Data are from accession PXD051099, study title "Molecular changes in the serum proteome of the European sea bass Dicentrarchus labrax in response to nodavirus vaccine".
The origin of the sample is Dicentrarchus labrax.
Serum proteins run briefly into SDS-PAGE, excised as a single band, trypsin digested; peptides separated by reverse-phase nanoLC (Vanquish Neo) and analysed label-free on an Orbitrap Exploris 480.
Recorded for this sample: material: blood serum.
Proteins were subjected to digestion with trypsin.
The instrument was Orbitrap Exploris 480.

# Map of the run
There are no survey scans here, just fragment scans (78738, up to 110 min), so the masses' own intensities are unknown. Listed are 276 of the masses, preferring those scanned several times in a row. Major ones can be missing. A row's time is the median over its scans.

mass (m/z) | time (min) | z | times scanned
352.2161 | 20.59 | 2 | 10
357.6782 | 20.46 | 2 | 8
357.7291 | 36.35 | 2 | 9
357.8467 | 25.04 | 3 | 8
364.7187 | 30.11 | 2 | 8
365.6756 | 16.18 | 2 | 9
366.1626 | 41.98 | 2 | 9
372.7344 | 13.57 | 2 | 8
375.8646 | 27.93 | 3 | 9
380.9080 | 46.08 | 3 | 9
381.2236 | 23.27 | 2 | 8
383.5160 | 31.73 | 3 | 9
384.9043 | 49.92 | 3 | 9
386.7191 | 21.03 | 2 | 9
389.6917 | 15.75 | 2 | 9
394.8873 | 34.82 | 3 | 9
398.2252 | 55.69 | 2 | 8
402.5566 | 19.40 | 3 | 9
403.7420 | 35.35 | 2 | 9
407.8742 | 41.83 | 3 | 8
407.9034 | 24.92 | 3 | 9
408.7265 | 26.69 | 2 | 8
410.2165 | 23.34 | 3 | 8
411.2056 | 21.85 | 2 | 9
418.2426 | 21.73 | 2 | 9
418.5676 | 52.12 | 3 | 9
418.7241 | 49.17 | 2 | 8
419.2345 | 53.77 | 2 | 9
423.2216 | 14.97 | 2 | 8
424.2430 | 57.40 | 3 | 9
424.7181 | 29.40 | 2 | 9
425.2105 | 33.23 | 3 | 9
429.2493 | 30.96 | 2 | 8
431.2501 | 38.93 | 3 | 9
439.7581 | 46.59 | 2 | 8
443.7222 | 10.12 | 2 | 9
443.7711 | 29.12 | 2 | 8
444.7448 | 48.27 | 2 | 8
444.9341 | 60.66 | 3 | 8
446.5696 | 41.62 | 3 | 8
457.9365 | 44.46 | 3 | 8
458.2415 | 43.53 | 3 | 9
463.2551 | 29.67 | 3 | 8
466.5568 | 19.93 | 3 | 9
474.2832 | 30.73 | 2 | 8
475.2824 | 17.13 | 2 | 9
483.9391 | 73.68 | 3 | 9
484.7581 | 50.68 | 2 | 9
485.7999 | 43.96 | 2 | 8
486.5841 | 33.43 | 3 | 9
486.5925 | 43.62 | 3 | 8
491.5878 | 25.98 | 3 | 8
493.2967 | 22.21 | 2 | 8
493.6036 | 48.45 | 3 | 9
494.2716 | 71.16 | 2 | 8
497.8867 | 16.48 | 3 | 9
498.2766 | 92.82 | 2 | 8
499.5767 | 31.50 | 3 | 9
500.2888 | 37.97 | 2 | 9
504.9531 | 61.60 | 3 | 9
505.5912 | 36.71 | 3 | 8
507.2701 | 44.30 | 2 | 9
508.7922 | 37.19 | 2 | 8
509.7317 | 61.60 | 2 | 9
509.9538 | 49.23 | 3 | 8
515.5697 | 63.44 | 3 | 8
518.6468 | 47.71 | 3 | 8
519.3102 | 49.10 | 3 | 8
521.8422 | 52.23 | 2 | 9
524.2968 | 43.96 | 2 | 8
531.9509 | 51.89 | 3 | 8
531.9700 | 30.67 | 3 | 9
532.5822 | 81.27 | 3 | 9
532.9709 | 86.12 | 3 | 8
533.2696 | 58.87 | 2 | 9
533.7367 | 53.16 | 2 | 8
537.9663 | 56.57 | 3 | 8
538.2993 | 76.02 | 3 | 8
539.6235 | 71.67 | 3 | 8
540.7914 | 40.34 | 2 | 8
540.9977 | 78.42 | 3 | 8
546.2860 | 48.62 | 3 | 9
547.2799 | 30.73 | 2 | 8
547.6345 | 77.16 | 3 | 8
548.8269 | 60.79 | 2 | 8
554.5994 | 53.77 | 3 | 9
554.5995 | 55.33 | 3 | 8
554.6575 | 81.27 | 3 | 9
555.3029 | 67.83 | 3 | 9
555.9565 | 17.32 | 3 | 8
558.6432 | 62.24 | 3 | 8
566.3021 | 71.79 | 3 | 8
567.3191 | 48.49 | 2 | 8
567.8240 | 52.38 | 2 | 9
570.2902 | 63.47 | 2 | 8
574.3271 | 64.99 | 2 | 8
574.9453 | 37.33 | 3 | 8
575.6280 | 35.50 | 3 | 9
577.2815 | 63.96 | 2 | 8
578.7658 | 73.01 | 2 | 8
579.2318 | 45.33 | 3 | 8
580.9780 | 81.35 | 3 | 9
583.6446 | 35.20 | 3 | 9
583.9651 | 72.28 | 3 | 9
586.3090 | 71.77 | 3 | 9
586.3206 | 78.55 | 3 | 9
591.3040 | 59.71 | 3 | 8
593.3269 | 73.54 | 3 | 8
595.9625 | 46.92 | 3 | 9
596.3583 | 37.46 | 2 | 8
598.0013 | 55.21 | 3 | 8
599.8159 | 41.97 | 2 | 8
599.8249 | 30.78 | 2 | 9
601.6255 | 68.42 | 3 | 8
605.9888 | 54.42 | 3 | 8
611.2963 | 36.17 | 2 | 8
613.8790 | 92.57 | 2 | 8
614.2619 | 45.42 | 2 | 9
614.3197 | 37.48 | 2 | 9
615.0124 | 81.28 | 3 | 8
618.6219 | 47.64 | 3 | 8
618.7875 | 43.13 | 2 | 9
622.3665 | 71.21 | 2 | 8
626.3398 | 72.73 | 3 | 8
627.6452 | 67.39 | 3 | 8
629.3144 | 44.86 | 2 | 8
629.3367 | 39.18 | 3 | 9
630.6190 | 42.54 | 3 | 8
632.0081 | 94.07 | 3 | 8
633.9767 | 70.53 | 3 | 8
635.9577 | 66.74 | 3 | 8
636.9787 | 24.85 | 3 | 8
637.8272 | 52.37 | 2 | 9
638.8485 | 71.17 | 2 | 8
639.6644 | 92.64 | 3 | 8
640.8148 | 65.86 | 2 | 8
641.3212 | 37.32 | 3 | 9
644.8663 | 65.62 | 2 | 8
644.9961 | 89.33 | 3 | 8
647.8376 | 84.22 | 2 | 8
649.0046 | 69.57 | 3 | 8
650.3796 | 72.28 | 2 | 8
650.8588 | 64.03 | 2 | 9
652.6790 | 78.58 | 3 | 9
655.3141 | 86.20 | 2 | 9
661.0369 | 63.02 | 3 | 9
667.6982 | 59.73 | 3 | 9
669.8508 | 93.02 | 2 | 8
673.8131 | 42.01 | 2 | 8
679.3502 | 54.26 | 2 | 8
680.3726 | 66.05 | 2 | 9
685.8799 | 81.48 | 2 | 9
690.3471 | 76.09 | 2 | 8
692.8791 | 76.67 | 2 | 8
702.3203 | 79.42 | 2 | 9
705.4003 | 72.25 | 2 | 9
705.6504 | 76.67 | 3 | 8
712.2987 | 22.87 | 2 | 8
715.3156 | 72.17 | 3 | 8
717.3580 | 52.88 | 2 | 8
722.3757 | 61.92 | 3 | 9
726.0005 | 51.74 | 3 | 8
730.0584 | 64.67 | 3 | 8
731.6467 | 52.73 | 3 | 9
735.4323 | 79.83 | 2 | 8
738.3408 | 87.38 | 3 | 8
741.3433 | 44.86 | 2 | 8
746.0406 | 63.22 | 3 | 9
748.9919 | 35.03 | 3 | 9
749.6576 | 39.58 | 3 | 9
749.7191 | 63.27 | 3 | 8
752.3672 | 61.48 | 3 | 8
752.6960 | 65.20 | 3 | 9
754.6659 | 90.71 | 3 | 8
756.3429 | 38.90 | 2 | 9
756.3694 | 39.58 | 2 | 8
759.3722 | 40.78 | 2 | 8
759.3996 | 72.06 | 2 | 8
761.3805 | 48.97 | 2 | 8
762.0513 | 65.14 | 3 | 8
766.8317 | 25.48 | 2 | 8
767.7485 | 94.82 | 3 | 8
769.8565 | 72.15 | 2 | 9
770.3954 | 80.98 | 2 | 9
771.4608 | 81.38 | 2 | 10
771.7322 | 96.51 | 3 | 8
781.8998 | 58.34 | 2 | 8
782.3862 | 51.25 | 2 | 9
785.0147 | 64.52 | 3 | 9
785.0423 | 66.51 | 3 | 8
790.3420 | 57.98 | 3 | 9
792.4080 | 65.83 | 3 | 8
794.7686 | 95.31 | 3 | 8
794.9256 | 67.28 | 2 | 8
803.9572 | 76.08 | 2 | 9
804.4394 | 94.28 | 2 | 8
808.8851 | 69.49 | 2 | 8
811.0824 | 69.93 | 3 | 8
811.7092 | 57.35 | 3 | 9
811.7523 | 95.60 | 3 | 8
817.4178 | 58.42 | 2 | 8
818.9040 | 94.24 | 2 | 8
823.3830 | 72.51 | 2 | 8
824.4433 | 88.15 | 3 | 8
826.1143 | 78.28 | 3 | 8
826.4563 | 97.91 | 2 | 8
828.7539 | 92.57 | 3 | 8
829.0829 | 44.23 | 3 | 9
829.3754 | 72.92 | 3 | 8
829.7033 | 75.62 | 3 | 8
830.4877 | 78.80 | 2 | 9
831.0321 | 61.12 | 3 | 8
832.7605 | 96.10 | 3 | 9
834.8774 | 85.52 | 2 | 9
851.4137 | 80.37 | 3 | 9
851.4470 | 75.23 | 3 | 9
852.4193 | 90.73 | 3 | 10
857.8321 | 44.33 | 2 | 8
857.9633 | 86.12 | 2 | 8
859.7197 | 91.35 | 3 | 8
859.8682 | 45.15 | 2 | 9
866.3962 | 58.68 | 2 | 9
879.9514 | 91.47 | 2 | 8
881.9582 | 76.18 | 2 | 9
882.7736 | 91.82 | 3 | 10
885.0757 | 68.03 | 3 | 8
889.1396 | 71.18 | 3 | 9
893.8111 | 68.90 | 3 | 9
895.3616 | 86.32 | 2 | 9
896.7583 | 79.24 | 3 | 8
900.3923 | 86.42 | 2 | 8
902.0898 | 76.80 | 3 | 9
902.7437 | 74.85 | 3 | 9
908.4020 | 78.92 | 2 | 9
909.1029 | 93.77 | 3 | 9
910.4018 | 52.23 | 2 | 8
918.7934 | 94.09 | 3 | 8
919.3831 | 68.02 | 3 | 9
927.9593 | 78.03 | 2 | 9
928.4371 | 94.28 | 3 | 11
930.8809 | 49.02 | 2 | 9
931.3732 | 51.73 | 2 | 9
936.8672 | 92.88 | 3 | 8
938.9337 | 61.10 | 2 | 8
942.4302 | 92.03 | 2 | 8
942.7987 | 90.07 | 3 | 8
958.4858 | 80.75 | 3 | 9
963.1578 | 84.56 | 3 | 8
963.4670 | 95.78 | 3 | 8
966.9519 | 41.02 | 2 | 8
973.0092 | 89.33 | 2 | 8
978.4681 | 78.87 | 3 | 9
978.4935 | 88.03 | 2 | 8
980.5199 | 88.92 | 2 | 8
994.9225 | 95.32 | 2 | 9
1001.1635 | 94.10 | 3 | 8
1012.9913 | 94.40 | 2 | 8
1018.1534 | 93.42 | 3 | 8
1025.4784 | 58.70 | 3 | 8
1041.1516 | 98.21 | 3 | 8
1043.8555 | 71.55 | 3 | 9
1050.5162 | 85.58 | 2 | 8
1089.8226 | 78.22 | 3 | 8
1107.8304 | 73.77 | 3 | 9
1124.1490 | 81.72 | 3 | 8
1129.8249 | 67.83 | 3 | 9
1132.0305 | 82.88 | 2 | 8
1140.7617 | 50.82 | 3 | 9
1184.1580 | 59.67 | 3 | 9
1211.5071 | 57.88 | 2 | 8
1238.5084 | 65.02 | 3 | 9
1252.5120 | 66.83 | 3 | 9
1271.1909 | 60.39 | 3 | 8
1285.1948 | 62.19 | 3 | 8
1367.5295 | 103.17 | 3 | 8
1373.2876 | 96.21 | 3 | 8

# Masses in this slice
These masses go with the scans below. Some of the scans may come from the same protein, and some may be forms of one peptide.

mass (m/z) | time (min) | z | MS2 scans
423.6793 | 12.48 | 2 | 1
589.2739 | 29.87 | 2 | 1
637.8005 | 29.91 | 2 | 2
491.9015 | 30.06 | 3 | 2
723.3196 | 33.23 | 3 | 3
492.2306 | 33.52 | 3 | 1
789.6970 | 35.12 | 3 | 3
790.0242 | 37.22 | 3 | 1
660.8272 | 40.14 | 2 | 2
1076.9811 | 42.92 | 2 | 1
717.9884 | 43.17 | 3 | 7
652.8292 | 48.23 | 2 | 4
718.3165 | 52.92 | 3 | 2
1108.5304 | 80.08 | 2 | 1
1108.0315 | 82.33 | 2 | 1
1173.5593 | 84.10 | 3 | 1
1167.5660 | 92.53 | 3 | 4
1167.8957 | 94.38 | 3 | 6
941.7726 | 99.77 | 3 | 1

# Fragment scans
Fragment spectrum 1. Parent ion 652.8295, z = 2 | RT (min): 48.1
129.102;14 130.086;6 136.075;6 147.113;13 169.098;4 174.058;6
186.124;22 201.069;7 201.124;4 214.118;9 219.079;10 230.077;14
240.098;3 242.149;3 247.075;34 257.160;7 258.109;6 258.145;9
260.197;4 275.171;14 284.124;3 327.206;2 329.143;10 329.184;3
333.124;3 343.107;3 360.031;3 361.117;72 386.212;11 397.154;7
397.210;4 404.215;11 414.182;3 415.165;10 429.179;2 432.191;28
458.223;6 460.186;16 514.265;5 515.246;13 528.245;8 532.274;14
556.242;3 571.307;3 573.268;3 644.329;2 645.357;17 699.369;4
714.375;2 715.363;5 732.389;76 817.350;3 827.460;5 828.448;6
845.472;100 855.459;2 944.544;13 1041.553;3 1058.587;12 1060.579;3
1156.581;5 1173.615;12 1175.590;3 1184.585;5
Peptide candidates:
1. MDNVLSLQEQK (0.99)
Protein: Vitellogenin domain-containing protein (apobb.1, A0A8C4GX89)
Ion assignments: y1 (147.11); y2 (275.17); y3 (404.22); y4 (532.27); y5 (645.36); y6 (732.39); y7 (845.47); y8 (944.54); y9 (1058.59); y10 (1173.62); b2 (247.08); b3 (361.12); b4 (460.19); b5 (573.27); y1-H2O (129.10); y1-NH3 (130.09); y2-H2O (257.16); y2-NH3 (258.15); y4-H2O (514.27); y4-NH3 (515.25); y6-H2O (714.38); y6-NH3 (715.36); y7-H2O (827.46); y7-NH3 (828.45); y9-NH3 (1041.55); y10-NH3 (1156.58); b3-H2O (343.11); b5-NH3 (556.24); a2 (219.08); a3 (333.12); a4 (432.19); internal NV-CO (186.12); internal LS (201.12); internal NV (214.12); internal DN (230.08); internal QE-H2O (240.10); internal LQ (242.15); internal QE (258.11); internal DNV (329.14); internal SLQ (329.18); internal SLQE (458.22)

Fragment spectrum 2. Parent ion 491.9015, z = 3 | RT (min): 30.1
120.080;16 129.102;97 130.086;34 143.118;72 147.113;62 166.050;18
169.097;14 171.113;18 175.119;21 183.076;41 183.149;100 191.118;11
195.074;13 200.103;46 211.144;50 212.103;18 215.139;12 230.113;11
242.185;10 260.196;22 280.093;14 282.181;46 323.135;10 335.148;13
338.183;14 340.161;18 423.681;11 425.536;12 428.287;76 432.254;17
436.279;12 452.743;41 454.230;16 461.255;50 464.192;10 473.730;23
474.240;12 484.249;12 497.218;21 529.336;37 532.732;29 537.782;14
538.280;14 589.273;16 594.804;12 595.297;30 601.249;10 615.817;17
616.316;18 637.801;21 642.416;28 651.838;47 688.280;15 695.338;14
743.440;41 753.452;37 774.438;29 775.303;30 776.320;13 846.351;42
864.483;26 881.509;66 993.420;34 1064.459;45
Peptide candidates:
1. AQPLAFASSHEC(cam)R (0.99)
Protein: Vitellogenin domain-containing protein (apobb.1, A0A8C4GX89)
Ion assignments: y1 (175.12); y2 (335.15); y3 (464.19); y4 (601.25); y5 (688.28); y7 (846.35); y7^2+ (423.68); y8 (993.42); y8^2+ (497.22); y9 (1064.46); y9^2+ (532.73); y10^2+ (589.27); y11^2+ (637.80); y11^3+ (425.54); b2 (200.10); b2-NH3 (183.08); internal PLA (282.18); imm(F) (120.08)

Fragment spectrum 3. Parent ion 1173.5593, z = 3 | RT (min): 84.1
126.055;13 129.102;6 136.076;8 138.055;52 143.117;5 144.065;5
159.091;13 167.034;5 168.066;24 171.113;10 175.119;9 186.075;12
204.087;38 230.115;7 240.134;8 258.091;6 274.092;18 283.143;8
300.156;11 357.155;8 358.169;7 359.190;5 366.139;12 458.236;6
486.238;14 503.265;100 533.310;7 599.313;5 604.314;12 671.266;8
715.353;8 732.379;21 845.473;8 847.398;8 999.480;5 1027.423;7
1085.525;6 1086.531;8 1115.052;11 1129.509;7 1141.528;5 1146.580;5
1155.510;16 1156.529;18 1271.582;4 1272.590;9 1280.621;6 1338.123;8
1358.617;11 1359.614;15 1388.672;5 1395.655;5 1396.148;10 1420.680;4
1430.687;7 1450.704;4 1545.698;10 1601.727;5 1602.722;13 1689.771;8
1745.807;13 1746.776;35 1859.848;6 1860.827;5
Peptide candidates:
1. ASVTQQLDN(deam)GFSLETTFDNKM(ox)DNVLSLQEQK at M+1 (0.55)
2. anything else (0.45)
Protein: Vitellogenin domain-containing protein (apobb.1, A0A8C4GX89), if the peptide is right
Ion assignments: y6 (732.38); y7 (845.47); y22^2+ (1280.62); y23^2+ (1338.12); y24^2+ (1395.66); b4 (359.19); y1-H2O (129.10); y6-NH3 (715.35); b3-H2O (240.13); y24^2+ iso1 (1396.15)

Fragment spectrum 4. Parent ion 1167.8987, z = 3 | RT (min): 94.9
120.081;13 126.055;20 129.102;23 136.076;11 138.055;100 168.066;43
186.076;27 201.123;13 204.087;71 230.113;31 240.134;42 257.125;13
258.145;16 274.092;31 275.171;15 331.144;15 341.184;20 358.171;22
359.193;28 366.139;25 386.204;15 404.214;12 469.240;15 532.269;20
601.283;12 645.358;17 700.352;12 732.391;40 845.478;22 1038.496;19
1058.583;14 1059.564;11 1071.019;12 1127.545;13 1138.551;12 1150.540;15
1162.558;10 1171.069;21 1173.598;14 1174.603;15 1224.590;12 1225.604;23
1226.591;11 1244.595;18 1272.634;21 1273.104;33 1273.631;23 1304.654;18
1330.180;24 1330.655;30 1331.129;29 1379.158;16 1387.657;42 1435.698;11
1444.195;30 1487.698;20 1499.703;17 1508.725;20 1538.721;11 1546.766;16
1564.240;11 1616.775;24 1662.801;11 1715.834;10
Compared with scan 1, the neutral mass is about 2197.03 Da heavier. Recurring here: that scan's y2, y3, y4, y5, y6, y7, y9 and y10.
Peptide candidates:
1. ASVTQQLDNGFSLETTFDN(deam)KMDNVLSLQEQK (0.90)
Protein: Vitellogenin domain-containing protein (apobb.1, A0A8C4GX89)
Ion assignments: y2 (275.17); y3 (404.21); y4 (532.27); y5 (645.36); y6 (732.39); y7 (845.48); y9 (1058.58); y10 (1173.60); y11 (1304.65); y14 (1662.80); y18^2+ (1071.02); y19^2+ (1127.55); y20^2+ (1171.07); y21^2+ (1244.60); y22^2+ (1273.10); y24^2+ (1387.66); y25^2+ (1444.20); y30^2+ (1715.83); b3 (258.15); b4 (359.19); y1-H2O (129.10); y3-H2O (386.20); y20-NH3^2+ (1162.56); y24-NH3^2+ (1379.16); y25-NH3^2+ (1435.70); y26-NH3^2+ (1499.70); b3-H2O (240.13); b4-H2O (341.18); b5-H2O (469.24); internal VT (201.12); internal TQ (230.11); internal QQ (257.13); internal TQQ (358.17); imm(F) (120.08); y10 iso1 (1174.60)

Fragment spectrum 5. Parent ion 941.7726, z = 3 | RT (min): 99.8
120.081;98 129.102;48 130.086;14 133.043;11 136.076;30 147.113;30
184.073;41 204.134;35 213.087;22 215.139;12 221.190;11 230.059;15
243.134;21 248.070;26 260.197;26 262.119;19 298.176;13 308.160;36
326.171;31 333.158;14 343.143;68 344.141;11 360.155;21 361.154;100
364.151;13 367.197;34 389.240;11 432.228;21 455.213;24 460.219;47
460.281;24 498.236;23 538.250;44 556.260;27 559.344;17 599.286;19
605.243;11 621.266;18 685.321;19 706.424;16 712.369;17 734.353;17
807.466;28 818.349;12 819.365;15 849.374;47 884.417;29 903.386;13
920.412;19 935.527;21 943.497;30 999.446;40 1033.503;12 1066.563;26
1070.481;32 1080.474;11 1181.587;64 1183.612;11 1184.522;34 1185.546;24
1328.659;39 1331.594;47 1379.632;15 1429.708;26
Peptide candidates:
1. C(cam)SIVPFDFNLDAIFNADGDLTMYGK (0.99)
Protein: Vitellogenin domain-containing protein (apobb.1, A0A8C4GX89)
Ion assignments: y1 (147.11); y2 (204.13); y3 (367.20); y4 (498.24); y5 (599.29); y6 (712.37); y8 (884.42); y9 (999.45); y10 (1070.48); y11 (1184.52); y12 (1331.59); b2 (248.07); b3 (361.15); b4 (460.22); b7 (819.37); b9 (1080.47); b12 (1379.63); y1-H2O (129.10); y1-NH3 (130.09); b2-H2O (230.06); b3-H2O (343.14); a1 (133.04); a3 (333.16); a4 (432.23); internal LT (215.14); internal FN (262.12); internal PFD (360.16); internal PFDFN (621.27); internal PFDFNL (734.35); imm(F) (120.08); imm(Y) (136.08)

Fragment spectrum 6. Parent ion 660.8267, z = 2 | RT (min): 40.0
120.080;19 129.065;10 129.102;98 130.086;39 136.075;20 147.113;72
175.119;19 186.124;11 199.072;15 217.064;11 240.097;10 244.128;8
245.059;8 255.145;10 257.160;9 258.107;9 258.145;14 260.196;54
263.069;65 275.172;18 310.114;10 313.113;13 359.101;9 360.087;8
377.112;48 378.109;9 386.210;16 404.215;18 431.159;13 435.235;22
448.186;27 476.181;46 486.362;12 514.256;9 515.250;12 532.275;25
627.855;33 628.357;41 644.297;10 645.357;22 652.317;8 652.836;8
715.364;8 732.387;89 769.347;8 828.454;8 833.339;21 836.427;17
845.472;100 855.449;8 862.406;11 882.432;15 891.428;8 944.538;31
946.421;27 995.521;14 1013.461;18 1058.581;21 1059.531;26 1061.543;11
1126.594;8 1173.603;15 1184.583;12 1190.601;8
Compared with scan 1, the neutral mass is about 15.99 Da heavier. Shared peaks include scan 1's y3, y4, y5, y6, y7, y8, y9 and y10. Shifted by that mass: that scan's b2 to 263.07, b3 to 377.11, b4 to 476.18.
Peptide candidates:
1. M(ox)DNVLSLQEQK (0.99)
Protein: Vitellogenin domain-containing protein (apobb.1, A0A8C4GX89)
Ion assignments: y1 (147.11); y2 (275.17); y3 (404.22); y4 (532.28); y5 (645.36); y6 (732.39); y7 (845.47); y8 (944.54); y9 (1058.58); y10 (1173.60); b2 (263.07); b3 (377.11); b4 (476.18); y1-H2O (129.10); y1-NH3 (130.09); y2-H2O (257.16); y2-NH3 (258.15); y4-H2O (514.26); y4-NH3 (515.25); y6-NH3 (715.36); b2-CH4SO (199.07); b2-H2O (245.06); b3-CH4SO (313.11); b3-H2O (359.10); b3-NH3 (360.09); a4 (448.19); p-NH3^2+ (652.32); internal QE-H2O (240.10); internal QE (258.11)

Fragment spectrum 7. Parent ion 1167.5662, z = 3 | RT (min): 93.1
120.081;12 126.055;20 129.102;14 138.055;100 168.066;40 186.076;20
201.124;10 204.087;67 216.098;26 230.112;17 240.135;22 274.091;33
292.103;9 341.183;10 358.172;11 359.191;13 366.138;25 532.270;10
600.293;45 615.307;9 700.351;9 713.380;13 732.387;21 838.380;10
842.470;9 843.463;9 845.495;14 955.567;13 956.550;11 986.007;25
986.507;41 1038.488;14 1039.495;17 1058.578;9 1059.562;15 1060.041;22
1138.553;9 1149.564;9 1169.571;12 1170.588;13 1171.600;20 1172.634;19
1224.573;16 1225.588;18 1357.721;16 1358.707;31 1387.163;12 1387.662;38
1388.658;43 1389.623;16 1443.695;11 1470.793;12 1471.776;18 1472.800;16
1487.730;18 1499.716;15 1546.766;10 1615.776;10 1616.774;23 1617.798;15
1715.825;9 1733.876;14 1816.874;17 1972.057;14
Relative to scan 4, this peptide measures about 1.00 Da lighter. Recurring here: that scan's b4, y4, y6 and y9. Shifted by that mass, divided by the ion's charge: scan 4's y25^2+ to 1443.70.
Peptide candidates:
1. ASVTQQLDNGFSLETTFDNKMDNVLSLQEQK (0.90)
Protein: Vitellogenin domain-containing protein (apobb.1, A0A8C4GX89)
Ion assignments: y4 (532.27); y6 (732.39); y9 (1058.58); y25^2+ (1443.70); b4 (359.19); b6 (615.31); y1-H2O (129.10); b3-H2O (240.14); b4-H2O (341.18); imm(F) (120.08)

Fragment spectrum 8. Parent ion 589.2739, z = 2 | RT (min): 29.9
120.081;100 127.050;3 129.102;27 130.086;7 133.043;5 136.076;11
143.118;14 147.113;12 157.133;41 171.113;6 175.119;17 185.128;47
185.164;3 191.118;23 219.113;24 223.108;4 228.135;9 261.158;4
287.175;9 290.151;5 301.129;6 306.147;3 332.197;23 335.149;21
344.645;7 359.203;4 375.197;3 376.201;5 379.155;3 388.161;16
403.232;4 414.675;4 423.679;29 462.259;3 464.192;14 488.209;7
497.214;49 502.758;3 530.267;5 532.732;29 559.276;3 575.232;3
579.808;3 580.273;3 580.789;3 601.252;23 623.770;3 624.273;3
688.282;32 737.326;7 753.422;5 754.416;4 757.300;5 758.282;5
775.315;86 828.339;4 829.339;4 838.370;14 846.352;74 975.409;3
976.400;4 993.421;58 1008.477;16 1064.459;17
Relative to scan 2, this peptide measures about 296.15 Da lighter. The peaks in common include scan 2's y4, y5, y7, y7^2+, y8, y8^2+, y9 and y9^2+.
Peptide candidates:
1. LAFASSHEC(cam)R (0.99)
Protein: Vitellogenin domain-containing protein (apobb.1, A0A8C4GX89)
Ion assignments: y1 (175.12); y2 (335.15); y3 (464.19); y4 (601.25); y5 (688.28); y5^2+ (344.65); y6 (775.32); y6^2+ (388.16); y7 (846.35); y7^2+ (423.68); y8 (993.42); y8^2+ (497.21); y9 (1064.46); y9^2+ (532.73); b2 (185.13); b3 (332.20); b4 (403.23); y6-H2O (757.30); y6-NH3 (758.28); y6-H2O^2+ (379.16); y7-H2O (828.34); y7-H2O^2+ (414.68); y8-H2O (975.41); y8-NH3 (976.40); y8-H2O^2+ (488.21); a2 (157.13); p-H2O^2+ (580.27); internal AF-CO (191.12); internal AF (219.11); internal AFA (290.15); internal FAS (306.15); imm(F) (120.08); imm(C(cam)) (133.04); y7-H2O iso1 (829.34)

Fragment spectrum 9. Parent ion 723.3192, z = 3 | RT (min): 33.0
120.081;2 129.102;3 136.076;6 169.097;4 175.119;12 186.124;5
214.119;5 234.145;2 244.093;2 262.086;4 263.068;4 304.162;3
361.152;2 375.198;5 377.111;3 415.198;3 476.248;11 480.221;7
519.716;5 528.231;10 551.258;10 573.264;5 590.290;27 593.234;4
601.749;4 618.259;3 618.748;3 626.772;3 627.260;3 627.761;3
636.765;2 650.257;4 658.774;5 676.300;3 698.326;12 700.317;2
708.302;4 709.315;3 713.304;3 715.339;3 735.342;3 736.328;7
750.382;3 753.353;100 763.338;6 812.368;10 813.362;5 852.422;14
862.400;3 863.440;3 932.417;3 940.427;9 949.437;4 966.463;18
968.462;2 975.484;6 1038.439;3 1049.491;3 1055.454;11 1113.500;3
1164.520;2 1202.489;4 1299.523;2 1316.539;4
Peptide candidates:
1. VNEHAFNQDM(ox)NVYNTAER (0.99)
Protein: Vitellogenin domain-containing protein (apobb.1, A0A8C4GX89)
Ion assignments: y1 (175.12); y2 (304.16); y3 (375.20); y4 (476.25); y5 (590.29); y6 (753.35); y7 (852.42); y8 (966.46); y9 (1113.50); b2 (214.12); b4 (480.22); b5 (551.26); b6 (698.33); b7 (812.37); b8 (940.43); b9 (1055.45); b9^2+ (528.23); b10 (1202.49); b10^2+ (601.75); b11 (1316.54); b11^2+ (658.77); b12^2+ (708.30); y5-NH3 (573.26); y6-H2O (735.34); y6-NH3 (736.33); y8-NH3 (949.44); b9-NH3^2+ (519.72); b10-NH3^2+ (593.23); b11-NH3^2+ (650.26); a2 (186.12); internal NE (244.09); internal M(ox)N (262.09); internal DM(ox) (263.07); internal M(ox)NV (361.15); internal DM(ox)N (377.11); imm(F) (120.08); imm(Y) (136.08)

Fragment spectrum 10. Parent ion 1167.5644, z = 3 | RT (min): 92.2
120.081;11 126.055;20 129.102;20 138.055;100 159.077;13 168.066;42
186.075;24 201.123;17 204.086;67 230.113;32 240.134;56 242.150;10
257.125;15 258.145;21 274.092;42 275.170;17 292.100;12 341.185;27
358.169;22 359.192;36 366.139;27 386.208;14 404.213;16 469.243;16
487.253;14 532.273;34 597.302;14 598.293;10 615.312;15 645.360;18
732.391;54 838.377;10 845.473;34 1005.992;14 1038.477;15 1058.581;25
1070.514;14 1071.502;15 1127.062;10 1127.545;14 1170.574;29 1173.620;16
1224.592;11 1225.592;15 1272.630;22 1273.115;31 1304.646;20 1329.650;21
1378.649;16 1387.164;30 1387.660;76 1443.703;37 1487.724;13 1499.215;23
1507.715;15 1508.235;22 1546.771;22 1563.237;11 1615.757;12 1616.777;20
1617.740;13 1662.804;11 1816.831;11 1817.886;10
The same precursor as scan 7. Shared peaks include that scan's b4, b6, y4, y6, y9 and y25^2+.
Peptide candidates:
1. ASVTQQLDNGFSLETTFDNKMDNVLSLQEQK (0.99)
Protein: Vitellogenin domain-containing protein (apobb.1, A0A8C4GX89)
Ion assignments: y2 (275.17); y3 (404.21); y4 (532.27); y5 (645.36); y6 (732.39); y7 (845.47); y9 (1058.58); y10 (1173.62); y11 (1304.65); y13 (1546.77); y17^2+ (1005.99); y18^2+ (1070.51); y19^2+ (1127.06); y20^2+ (1170.57); y22^2+ (1272.63); y23^2+ (1329.65); y24^2+ (1387.16); y25^2+ (1443.70); y26^2+ (1507.72); b2 (159.08); b3 (258.15); b4 (359.19); b5 (487.25); b6 (615.31); y1-H2O (129.10); y3-H2O (386.21); y24-NH3^2+ (1378.65); y26-NH3^2+ (1499.22); y27-NH3^2+ (1563.24); y29-H2O^2+ (1662.80); b3-H2O (240.13); b4-H2O (341.19); b5-H2O (469.24); b6-H2O (597.30); b6-NH3 (598.29); internal VT (201.12); internal TQ (230.11); internal QL (242.15); internal QQ (257.13); imm(F) (120.08); y24^2+ iso1 (1387.66)

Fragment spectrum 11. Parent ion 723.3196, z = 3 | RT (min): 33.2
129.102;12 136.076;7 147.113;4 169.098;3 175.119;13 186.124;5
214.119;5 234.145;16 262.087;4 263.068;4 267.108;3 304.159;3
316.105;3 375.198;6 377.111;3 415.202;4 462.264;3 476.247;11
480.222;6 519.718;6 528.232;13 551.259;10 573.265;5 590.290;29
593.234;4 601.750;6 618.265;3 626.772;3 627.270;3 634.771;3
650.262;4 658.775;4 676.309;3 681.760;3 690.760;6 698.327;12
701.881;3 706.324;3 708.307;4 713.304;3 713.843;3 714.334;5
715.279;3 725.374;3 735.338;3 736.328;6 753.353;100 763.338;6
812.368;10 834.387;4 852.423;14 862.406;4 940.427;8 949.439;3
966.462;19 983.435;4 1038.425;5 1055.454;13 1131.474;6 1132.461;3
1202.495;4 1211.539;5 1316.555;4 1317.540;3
Same precursor as scan 9 and at about the same time. The peaks in common include that scan's y1, y2, y3, y4, y5, y6, y7 and y8.
Peptide candidates:
1. VNEHAFNQDM(ox)NVYNTAER (0.99)
Protein: Vitellogenin domain-containing protein (apobb.1, A0A8C4GX89)
Ion assignments: y1 (175.12); y2 (304.16); y3 (375.20); y4 (476.25); y5 (590.29); y6 (753.35); y7 (852.42); y8 (966.46); b2 (214.12); b4 (480.22); b5 (551.26); b6 (698.33); b7 (812.37); b8 (940.43); b9 (1055.45); b9^2+ (528.23); b10 (1202.50); b10^2+ (601.75); b11^2+ (658.78); b12^2+ (708.31); y5-NH3 (573.27); y6-H2O (735.34); y6-NH3 (736.33); y8-NH3 (949.44); b9-NH3 (1038.43); b9-NH3^2+ (519.72); b10-NH3^2+ (593.23); b11-NH3^2+ (650.26); a2 (186.12); internal M(ox)N (262.09); internal DM(ox) (263.07); internal EH (267.11); internal DM(ox)N (377.11); imm(Y) (136.08)

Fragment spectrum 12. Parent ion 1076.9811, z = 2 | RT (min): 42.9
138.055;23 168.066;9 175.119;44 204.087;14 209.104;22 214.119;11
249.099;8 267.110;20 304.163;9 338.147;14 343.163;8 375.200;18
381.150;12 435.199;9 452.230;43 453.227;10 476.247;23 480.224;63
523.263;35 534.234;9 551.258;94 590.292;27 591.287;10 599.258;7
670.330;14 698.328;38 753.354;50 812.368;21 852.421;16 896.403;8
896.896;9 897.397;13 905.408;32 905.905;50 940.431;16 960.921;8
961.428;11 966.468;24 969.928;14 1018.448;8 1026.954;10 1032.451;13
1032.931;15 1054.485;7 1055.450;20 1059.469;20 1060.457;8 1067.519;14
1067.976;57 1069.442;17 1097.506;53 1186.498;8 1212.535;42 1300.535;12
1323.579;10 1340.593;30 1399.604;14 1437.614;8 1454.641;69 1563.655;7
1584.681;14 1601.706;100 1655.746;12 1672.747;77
Peptide candidates:
1. VNEHAFNQDMNVYNTAER at M+1 (0.99)
Protein: Vitellogenin domain-containing protein (apobb.1, A0A8C4GX89)
Ion assignments: y1 (175.12); y2 (304.16); y3 (375.20); y4 (476.25); y5 (590.29); y6 (753.35); y7 (852.42); y8 (966.47); y9 (1097.51); y10 (1212.54); y11 (1340.59); y12 (1454.64); y13 (1601.71); y14 (1672.75); y15^2+ (905.41); y16^2+ (969.93); y17^2+ (1026.95); b2 (214.12); b3 (343.16); b4 (480.22); b5 (551.26); b6 (698.33); b7 (812.37); b8 (940.43); b9 (1055.45); b10 (1186.50); b11 (1300.54); b12 (1399.60); y11-NH3 (1323.58); y12-NH3 (1437.61); y13-NH3 (1584.68); y15-H2O^2+ (896.40); y15-NH3^2+ (896.90); y16-H2O^2+ (960.92); b5-NH3 (534.23); a4 (452.23); a5 (523.26); a6 (670.33); p-NH3^2+ (1067.98); internal HA (209.10); internal EH-H2O (249.10); internal EH (267.11); internal EHA (338.15); internal NEH (381.15); y15-NH3^2+ iso1 (897.40); y15^2+ iso1 (905.91); y16-H2O^2+ iso1 (961.43)

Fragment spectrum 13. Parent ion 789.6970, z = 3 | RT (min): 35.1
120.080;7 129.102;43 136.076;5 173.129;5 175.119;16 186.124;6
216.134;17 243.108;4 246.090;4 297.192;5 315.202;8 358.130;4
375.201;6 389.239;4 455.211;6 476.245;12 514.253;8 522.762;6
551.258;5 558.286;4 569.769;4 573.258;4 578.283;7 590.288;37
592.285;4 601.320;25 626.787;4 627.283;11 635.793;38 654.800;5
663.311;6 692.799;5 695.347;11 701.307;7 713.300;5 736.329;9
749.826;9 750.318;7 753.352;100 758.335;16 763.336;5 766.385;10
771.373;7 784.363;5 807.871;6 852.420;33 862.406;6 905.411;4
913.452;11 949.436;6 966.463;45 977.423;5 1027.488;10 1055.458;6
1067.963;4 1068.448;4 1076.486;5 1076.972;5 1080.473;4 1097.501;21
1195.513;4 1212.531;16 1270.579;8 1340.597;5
Relative to scan 11, the neutral mass is about 199.13 Da heavier. Shared peaks include scan 11's y1, y3, y4, y5, y6, y7 and y8. Shifted by that mass, divided by the ion's charge: scan 11's b11^2+ to 758.34 (b13^2+ here), b12^2+ to 807.87 (b14^2+ here).
Peptide candidates:
1. SKVNEHAFNQDMNVYNTAER (0.99)
Protein: Vitellogenin domain-containing protein (apobb.1, A0A8C4GX89)
Ion assignments: y1 (175.12); y3 (375.20); y4 (476.25); y5 (590.29); y6 (753.35); y7 (852.42); y8 (966.46); y9 (1097.50); y10 (1212.53); y11 (1340.60); y18^2+ (1076.49); b2 (216.13); b3 (315.20); b5 (558.29); b6 (695.35); b7 (766.39); b8 (913.45); b9 (1027.49); b9^2+ (514.25); b10^2+ (578.28); b11 (1270.58); b11^2+ (635.79); b13^2+ (758.34); b14^2+ (807.87); y5-NH3 (573.26); y6-NH3 (736.33); y8-NH3 (949.44); y9-NH3 (1080.47); y10-NH3 (1195.51); y18-NH3^2+ (1067.96); b3-H2O (297.19); b10-NH3^2+ (569.77); b11-H2O^2+ (626.79); b11-NH3^2+ (627.28); b12-NH3^2+ (692.80); b13-NH3^2+ (749.83); internal NQ (243.11); internal MN (246.09); imm(F) (120.08); imm(Y) (136.08)

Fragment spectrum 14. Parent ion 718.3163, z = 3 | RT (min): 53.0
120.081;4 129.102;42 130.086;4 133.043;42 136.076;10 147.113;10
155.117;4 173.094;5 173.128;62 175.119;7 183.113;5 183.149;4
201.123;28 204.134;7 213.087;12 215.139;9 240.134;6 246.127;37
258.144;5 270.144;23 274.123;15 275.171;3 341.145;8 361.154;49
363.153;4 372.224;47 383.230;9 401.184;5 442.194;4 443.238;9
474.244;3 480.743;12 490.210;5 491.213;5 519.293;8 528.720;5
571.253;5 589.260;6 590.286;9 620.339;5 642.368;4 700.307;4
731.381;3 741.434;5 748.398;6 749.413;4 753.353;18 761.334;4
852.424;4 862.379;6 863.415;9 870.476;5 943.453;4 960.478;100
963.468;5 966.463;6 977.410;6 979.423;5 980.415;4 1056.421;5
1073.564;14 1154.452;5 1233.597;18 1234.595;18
Peptide candidates:
1. VNEHAFN(deam)QDMNVYNTAER (0.30)
2. VN(deam)EHAFNQDMNVYNTAER (0.25)
3. VNEHAFNQ(deam)DMNVYNTAER (0.15)
4. anything else (0.30)
Protein: Vitellogenin domain-containing protein (apobb.1, A0A8C4GX89), if the peptide is right
Ion assignments, assuming the first: y1 (175.12); y5 (590.29); y6 (753.35); y7 (852.42); y8 (966.46); b9 (1056.42); b9^2+ (528.72); imm(F) (120.08); imm(Y) (136.08)

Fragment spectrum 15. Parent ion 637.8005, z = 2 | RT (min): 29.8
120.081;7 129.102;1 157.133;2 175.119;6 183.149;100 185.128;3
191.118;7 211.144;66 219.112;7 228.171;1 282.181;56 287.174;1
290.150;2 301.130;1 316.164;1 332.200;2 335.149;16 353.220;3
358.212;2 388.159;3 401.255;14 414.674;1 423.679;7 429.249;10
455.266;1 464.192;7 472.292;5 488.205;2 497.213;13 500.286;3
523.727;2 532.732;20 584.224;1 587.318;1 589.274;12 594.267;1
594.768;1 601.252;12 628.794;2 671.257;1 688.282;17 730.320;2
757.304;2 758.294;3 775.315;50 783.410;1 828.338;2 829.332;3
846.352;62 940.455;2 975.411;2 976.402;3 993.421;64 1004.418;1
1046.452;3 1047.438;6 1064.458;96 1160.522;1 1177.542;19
Against scan 8, this peptide measures about 97.05 Da heavier. Shared peaks include scan 8's y6, y6^2+, y7, y7^2+, y8, y8^2+, y9 and y9^2+. Shifted by that mass: that scan's b2 to 282.18 (b3 here), b3 to 429.25 (b4 here), b4 to 500.29 (b5 here).
Peptide candidates:
1. PLAFASSHEC(cam)R (0.99)
Protein: Vitellogenin domain-containing protein (apobb.1, A0A8C4GX89)
Ion assignments: y1 (175.12); y2 (335.15); y3 (464.19); y4 (601.25); y5 (688.28); y6 (775.32); y6^2+ (388.16); y7 (846.35); y7^2+ (423.68); y8 (993.42); y8^2+ (497.21); y9 (1064.46); y9^2+ (532.73); y10 (1177.54); y10^2+ (589.27); b2 (211.14); b3 (282.18); b4 (429.25); b5 (500.29); b6 (587.32); b9 (940.46); y4-NH3 (584.22); y5-NH3 (671.26); y6-H2O (757.30); y6-NH3 (758.29); y7-H2O (828.34); y7-NH3 (829.33); y7-H2O^2+ (414.67); y8-H2O (975.41); y8-NH3 (976.40); y8-H2O^2+ (488.21); y9-H2O (1046.45); y9-NH3 (1047.44); y9-H2O^2+ (523.73); y10-NH3 (1160.52); a2 (183.15); a4 (401.26); a5 (472.29); p-H2O^2+ (628.79); internal LA-CO (157.13); internal LA (185.13); internal AF-CO (191.12); internal AF (219.11); internal AFA (290.15); imm(F) (120.08)

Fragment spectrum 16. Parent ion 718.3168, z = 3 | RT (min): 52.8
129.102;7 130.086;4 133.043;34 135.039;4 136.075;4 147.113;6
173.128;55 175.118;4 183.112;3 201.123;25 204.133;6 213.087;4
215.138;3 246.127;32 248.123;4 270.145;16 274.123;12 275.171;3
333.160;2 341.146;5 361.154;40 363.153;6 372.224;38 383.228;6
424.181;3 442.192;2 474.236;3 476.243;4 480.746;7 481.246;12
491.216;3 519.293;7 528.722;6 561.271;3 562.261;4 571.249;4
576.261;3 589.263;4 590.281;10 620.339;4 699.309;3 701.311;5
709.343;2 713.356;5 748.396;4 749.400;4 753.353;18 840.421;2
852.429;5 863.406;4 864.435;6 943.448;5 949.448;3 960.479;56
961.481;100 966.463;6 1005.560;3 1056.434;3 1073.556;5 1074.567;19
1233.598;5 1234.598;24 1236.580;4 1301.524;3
Against scan 9, the neutral mass is about 15.01 Da lighter. Recurring here: that scan's y1, y4, y5, y6, y7 and y8. Moved by the same mass: that scan's b11 to 1301.52.
Peptide candidates:
1. VN(deam)EHAFNQDMNVYNTAER (0.75)
2. anything else (0.25)
Protein: Vitellogenin domain-containing protein (apobb.1, A0A8C4GX89), if the peptide is right
Ion assignments: y1 (175.12); y4 (476.24); y5 (590.28); y6 (753.35); y7 (852.43); y8 (966.46); b6 (699.31); b9 (1056.43); b9^2+ (528.72); b11 (1301.52); y8-NH3 (949.45); b6-H2O^2+ (341.15); imm(Y) (136.08)

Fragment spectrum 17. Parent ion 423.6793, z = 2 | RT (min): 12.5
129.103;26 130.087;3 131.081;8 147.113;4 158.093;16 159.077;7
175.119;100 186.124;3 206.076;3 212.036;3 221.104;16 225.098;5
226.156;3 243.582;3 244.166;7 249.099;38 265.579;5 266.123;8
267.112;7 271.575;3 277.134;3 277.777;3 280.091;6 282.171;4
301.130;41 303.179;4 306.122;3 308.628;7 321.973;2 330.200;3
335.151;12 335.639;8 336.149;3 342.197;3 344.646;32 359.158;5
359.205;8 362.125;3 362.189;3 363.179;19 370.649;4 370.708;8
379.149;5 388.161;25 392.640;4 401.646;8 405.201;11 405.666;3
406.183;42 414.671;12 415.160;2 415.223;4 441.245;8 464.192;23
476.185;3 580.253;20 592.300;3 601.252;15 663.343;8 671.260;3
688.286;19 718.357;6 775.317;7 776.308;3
Compared with scan 8, this peptide measures about 331.19 Da lighter. Recurring here: that scan's y1, y2, y3, y4, y5, y5^2+, y6 and y6^2+.
Peptide candidates:
1. ASSHEC(cam)R (0.99)
Protein: Vitellogenin domain-containing protein (apobb.1, A0A8C4GX89)
Ion assignments: y1 (175.12); y2 (335.15); y3 (464.19); y4 (601.25); y4^2+ (301.13); y5 (688.29); y5^2+ (344.65); y6 (775.32); y6^2+ (388.16); b2 (159.08); y1-NH3 (158.09); y5-NH3 (671.26); y5-H2O^2+ (335.64); a2 (131.08); p-H2O^2+ (414.67); internal SH (225.10)

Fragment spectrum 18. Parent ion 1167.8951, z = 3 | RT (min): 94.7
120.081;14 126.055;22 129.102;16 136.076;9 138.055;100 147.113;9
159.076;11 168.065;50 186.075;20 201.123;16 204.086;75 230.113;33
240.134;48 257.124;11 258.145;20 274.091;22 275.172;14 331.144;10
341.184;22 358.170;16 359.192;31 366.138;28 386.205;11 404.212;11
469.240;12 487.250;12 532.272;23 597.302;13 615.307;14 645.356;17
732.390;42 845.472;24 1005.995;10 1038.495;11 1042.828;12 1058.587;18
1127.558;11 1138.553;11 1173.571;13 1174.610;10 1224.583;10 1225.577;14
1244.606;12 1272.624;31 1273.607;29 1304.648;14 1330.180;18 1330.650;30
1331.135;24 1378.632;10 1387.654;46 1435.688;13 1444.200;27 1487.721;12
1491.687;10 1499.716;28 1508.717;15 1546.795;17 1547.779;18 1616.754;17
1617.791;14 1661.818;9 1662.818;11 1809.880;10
Same precursor as scan 4 and at about the same time. A modification may sit on another residue here, which would move the fragments between the two sites. Shared peaks include scan 4's y4, y5, y6, y7, y9, y11, y24^2+ and y25^2+.
Peptide candidates:
1. ASVTQQLDN(deam)GFSLETTFDNKMDNVLSLQEQK (0.90)
Protein: Vitellogenin domain-containing protein (apobb.1, A0A8C4GX89)
Ion assignments: y1 (147.11); y2 (275.17); y3 (404.21); y4 (532.27); y5 (645.36); y6 (732.39); y7 (845.47); y9 (1058.59); y11 (1304.65); y13 (1546.80); y14 (1661.82); y17^2+ (1006.00); y22^2+ (1272.62); y24^2+ (1387.65); y25^2+ (1444.20); b2 (159.08); b3 (258.15); b4 (359.19); b5 (487.25); b6 (615.31); b14 (1491.69); y1-H2O (129.10); y3-H2O (386.21); y24-H2O^2+ (1378.63); y25-NH3^2+ (1435.69); y26-NH3^2+ (1499.72); b3-H2O (240.13); b4-H2O (341.18); b5-H2O (469.24); b6-H2O (597.30); internal VT (201.12); internal TQ (230.11); internal QQ (257.12); internal TQQ (358.17); imm(F) (120.08); y14 iso1 (1662.82)

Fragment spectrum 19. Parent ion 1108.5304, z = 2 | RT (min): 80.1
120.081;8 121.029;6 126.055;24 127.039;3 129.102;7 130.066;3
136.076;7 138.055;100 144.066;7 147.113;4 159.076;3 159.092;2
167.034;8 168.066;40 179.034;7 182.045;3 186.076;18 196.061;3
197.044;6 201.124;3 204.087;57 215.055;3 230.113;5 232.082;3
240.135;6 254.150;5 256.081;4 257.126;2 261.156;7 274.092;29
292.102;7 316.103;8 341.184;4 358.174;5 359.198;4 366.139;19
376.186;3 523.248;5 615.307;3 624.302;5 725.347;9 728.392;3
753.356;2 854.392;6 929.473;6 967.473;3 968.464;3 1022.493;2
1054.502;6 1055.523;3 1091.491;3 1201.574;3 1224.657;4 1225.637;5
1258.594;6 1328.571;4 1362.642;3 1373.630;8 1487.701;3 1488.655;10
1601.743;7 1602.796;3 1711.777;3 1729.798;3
Against scan 18, this peptide measures about 1285.62 Da lighter. Recurring here: that scan's b2, b4, b6 and y1.
Peptide candidates:
1. ASVTQQLDN(deam)GFSLETTFDNK (0.90)
Protein: Vitellogenin domain-containing protein (apobb.1, A0A8C4GX89)
Ion assignments: y1 (147.11); y2 (261.16); y3 (376.19); y4 (523.25); y5 (624.30); y6 (725.35); y7 (854.39); y8 (967.47); y9 (1054.50); y10 (1201.57); y11 (1258.59); y12 (1373.63); y13 (1488.66); y14 (1601.74); y15 (1729.80); b2 (159.08); b4 (359.20); b6 (615.31); b7 (728.39); b13 (1362.64); y1-H2O (129.10); y3-H2O (358.17); y15-H2O (1711.78); b3-H2O (240.14); b4-H2O (341.18); imm(F) (120.08)

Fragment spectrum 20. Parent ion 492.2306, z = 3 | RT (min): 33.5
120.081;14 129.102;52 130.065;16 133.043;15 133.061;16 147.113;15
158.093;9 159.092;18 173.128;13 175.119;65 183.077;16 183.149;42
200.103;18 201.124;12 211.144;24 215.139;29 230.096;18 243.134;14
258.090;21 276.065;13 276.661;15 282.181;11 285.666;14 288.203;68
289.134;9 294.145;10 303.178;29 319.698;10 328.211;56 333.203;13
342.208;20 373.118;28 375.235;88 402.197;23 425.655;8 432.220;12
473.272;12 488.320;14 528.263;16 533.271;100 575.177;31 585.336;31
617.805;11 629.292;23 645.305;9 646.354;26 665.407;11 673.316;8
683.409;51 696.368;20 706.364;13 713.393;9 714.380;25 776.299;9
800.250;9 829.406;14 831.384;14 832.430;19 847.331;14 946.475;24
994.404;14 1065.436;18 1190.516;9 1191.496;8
Peptide candidates: no peptide assigned

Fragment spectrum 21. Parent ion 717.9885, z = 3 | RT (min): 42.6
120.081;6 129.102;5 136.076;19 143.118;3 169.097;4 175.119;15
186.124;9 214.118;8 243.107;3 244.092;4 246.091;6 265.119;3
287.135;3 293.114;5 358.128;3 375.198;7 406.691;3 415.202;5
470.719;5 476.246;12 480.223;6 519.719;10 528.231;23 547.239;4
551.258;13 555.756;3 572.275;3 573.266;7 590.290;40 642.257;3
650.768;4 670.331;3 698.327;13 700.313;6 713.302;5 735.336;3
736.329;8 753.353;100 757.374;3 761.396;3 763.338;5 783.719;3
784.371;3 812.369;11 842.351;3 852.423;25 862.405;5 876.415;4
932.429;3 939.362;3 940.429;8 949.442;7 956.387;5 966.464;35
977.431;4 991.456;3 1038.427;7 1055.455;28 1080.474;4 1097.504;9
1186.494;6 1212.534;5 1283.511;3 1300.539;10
Compared with scan 9, the neutral mass is about 15.99 Da lighter. Recurring here: that scan's b9^2+, y1, y3, y4, y5, y6, y7 and y8. Shifted by that mass, divided by the ion's charge: that scan's b10 to 1186.49, b11 to 1300.54, b11^2+ to 650.77, b12^2+ to 700.31, y9 to 1097.50.
Peptide candidates:
1. VNEHAFNQDMNVYNTAER (0.99)
Protein: Vitellogenin domain-containing protein (apobb.1, A0A8C4GX89)
Ion assignments: y1 (175.12); y3 (375.20); y4 (476.25); y5 (590.29); y6 (753.35); y7 (852.42); y8 (966.46); y9 (1097.50); y10 (1212.53); b2 (214.12); b4 (480.22); b5 (551.26); b6 (698.33); b7 (812.37); b7^2+ (406.69); b8 (940.43); b8^2+ (470.72); b9 (1055.46); b9^2+ (528.23); b10 (1186.49); b11 (1300.54); b11^2+ (650.77); b12^2+ (700.31); y2-NH3 (287.14); y5-H2O (572.28); y5-NH3 (573.27); y6-H2O (735.34); y6-NH3 (736.33); y8-NH3 (949.44); y9-NH3 (1080.47); b9-NH3 (1038.43); b9-NH3^2+ (519.72); b11-NH3 (1283.51); b11-NH3^2+ (642.26); a2 (186.12); a6 (670.33); a7 (784.37); internal NQ (243.11); internal NE (244.09); internal MN (246.09); imm(F) (120.08); imm(Y) (136.08)

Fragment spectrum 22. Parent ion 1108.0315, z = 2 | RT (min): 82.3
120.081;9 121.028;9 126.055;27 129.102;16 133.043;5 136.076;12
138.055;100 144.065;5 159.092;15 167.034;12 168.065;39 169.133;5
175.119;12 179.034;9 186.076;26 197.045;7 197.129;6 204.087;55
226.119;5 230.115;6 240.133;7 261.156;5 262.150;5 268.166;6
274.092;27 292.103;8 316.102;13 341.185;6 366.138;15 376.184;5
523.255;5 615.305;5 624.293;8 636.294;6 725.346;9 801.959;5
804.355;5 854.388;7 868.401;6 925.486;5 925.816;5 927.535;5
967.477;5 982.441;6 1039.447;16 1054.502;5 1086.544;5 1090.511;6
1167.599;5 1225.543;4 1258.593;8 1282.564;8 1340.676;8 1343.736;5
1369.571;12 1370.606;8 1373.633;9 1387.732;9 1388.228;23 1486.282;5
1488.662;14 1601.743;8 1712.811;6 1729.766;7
Compared with scan 19, this peptide measures about 1.00 Da lighter. Recurring here: that scan's y3, y4, y5, y6, y7, y8, y9 and y11.
Peptide candidates:
1. ASVTQQLDNGFSLETTFDNK (0.90)
Protein: Vitellogenin domain-containing protein (apobb.1, A0A8C4GX89)
Ion assignments: y2 (261.16); y3 (376.18); y4 (523.26); y5 (624.29); y6 (725.35); y7 (854.39); y8 (967.48); y9 (1054.50); y11 (1258.59); b6 (615.31); y1-H2O (129.10); b3-H2O (240.13); b4-H2O (341.19); imm(F) (120.08)

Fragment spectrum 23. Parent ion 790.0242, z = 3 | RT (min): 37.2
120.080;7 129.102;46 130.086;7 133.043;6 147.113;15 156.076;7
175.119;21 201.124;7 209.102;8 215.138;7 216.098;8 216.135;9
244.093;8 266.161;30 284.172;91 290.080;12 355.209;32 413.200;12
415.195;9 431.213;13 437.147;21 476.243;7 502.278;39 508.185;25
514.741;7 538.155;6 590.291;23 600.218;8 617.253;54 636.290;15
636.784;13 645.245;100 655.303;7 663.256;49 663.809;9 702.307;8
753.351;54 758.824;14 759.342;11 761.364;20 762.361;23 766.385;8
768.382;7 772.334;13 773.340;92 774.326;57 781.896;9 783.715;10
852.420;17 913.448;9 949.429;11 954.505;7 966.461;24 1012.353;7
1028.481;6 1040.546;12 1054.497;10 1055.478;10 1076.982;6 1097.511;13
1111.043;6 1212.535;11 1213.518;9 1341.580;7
Relative to scan 13, this peptide measures about 0.98 Da heavier. Shared peaks include that scan's y1, y4, y5, y6, y7, y8, y9 and y10. Shifted by that mass, divided by the ion's charge: scan 13's b9 to 1028.48, b9^2+ to 514.74, b11^2+ to 636.29, b13^2+ to 758.82, y18^2+ to 1076.98.
Peptide candidates:
1. SKVNEHAFN(deam)QDMNVYNTAER (0.95)
Protein: Vitellogenin domain-containing protein (apobb.1, A0A8C4GX89)
Ion assignments: y1 (175.12); y4 (476.24); y5 (590.29); y6 (753.35); y7 (852.42); y8 (966.46); y9 (1097.51); y10 (1212.54); y18^2+ (1076.98); b2 (216.14); b7 (766.39); b8 (913.45); b9 (1028.48); b9^2+ (514.74); b11^2+ (636.29); b13^2+ (758.82); y8-NH3 (949.43); imm(F) (120.08)

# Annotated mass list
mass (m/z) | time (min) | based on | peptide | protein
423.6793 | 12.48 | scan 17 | ASSHEC(cam)R | apobb.1
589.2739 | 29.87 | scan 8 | LAFASSHEC(cam)R | apobb.1
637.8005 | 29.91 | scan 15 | PLAFASSHEC(cam)R | apobb.1
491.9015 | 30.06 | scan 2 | AQPLAFASSHEC(cam)R | apobb.1
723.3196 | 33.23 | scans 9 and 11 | VNEHAFNQDM(ox)NVYNTAER | apobb.1
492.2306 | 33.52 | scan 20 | unknown | -
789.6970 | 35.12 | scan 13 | SKVNEHAFNQDMNVYNTAER | apobb.1
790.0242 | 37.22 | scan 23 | SKVNEHAFN(deam)QDMNVYNTAER | apobb.1
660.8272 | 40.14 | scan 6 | M(ox)DNVLSLQEQK | apobb.1
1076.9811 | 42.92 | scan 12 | VNEHAFNQDMNVYNTAER at M+1 | apobb.1
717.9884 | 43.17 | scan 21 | VNEHAFNQDMNVYNTAER | apobb.1
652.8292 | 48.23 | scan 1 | MDNVLSLQEQK | apobb.1
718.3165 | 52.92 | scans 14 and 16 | VN(deam)EHAFNQDMNVYNTAER (uncertain) | apobb.1, if the peptide is right
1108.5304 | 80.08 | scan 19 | ASVTQQLDN(deam)GFSLETTFDNK | apobb.1
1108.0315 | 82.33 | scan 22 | ASVTQQLDNGFSLETTFDNK | apobb.1
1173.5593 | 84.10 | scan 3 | ASVTQQLDN(deam)GFSLETTFDNKM(ox)DNVLSLQEQK at M+1 (uncertain) | apobb.1, if the peptide is right
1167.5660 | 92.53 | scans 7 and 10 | ASVTQQLDNGFSLETTFDNKMDNVLSLQEQK | apobb.1
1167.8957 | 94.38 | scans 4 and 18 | ASVTQQLDN(deam)GFSLETTFDNKMDNVLSLQEQK | apobb.1
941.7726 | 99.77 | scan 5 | C(cam)SIVPFDFNLDAIFNADGDLTMYGK | apobb.1

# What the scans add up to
- Scans 1, 2, 4, 5, 6, 7, 8, 9, 10, 11, 12, 13, 15, 17, 18, 19, 21, 22 and 23: 10 peptides of Vitellogenin domain-containing protein (apobb.1, A0A8C4GX89). These scans cover residues 1792-1816, 1829-1872 and 1879-1898 of its 3807 residues. Scans 3, 14 and 16 may belong here too.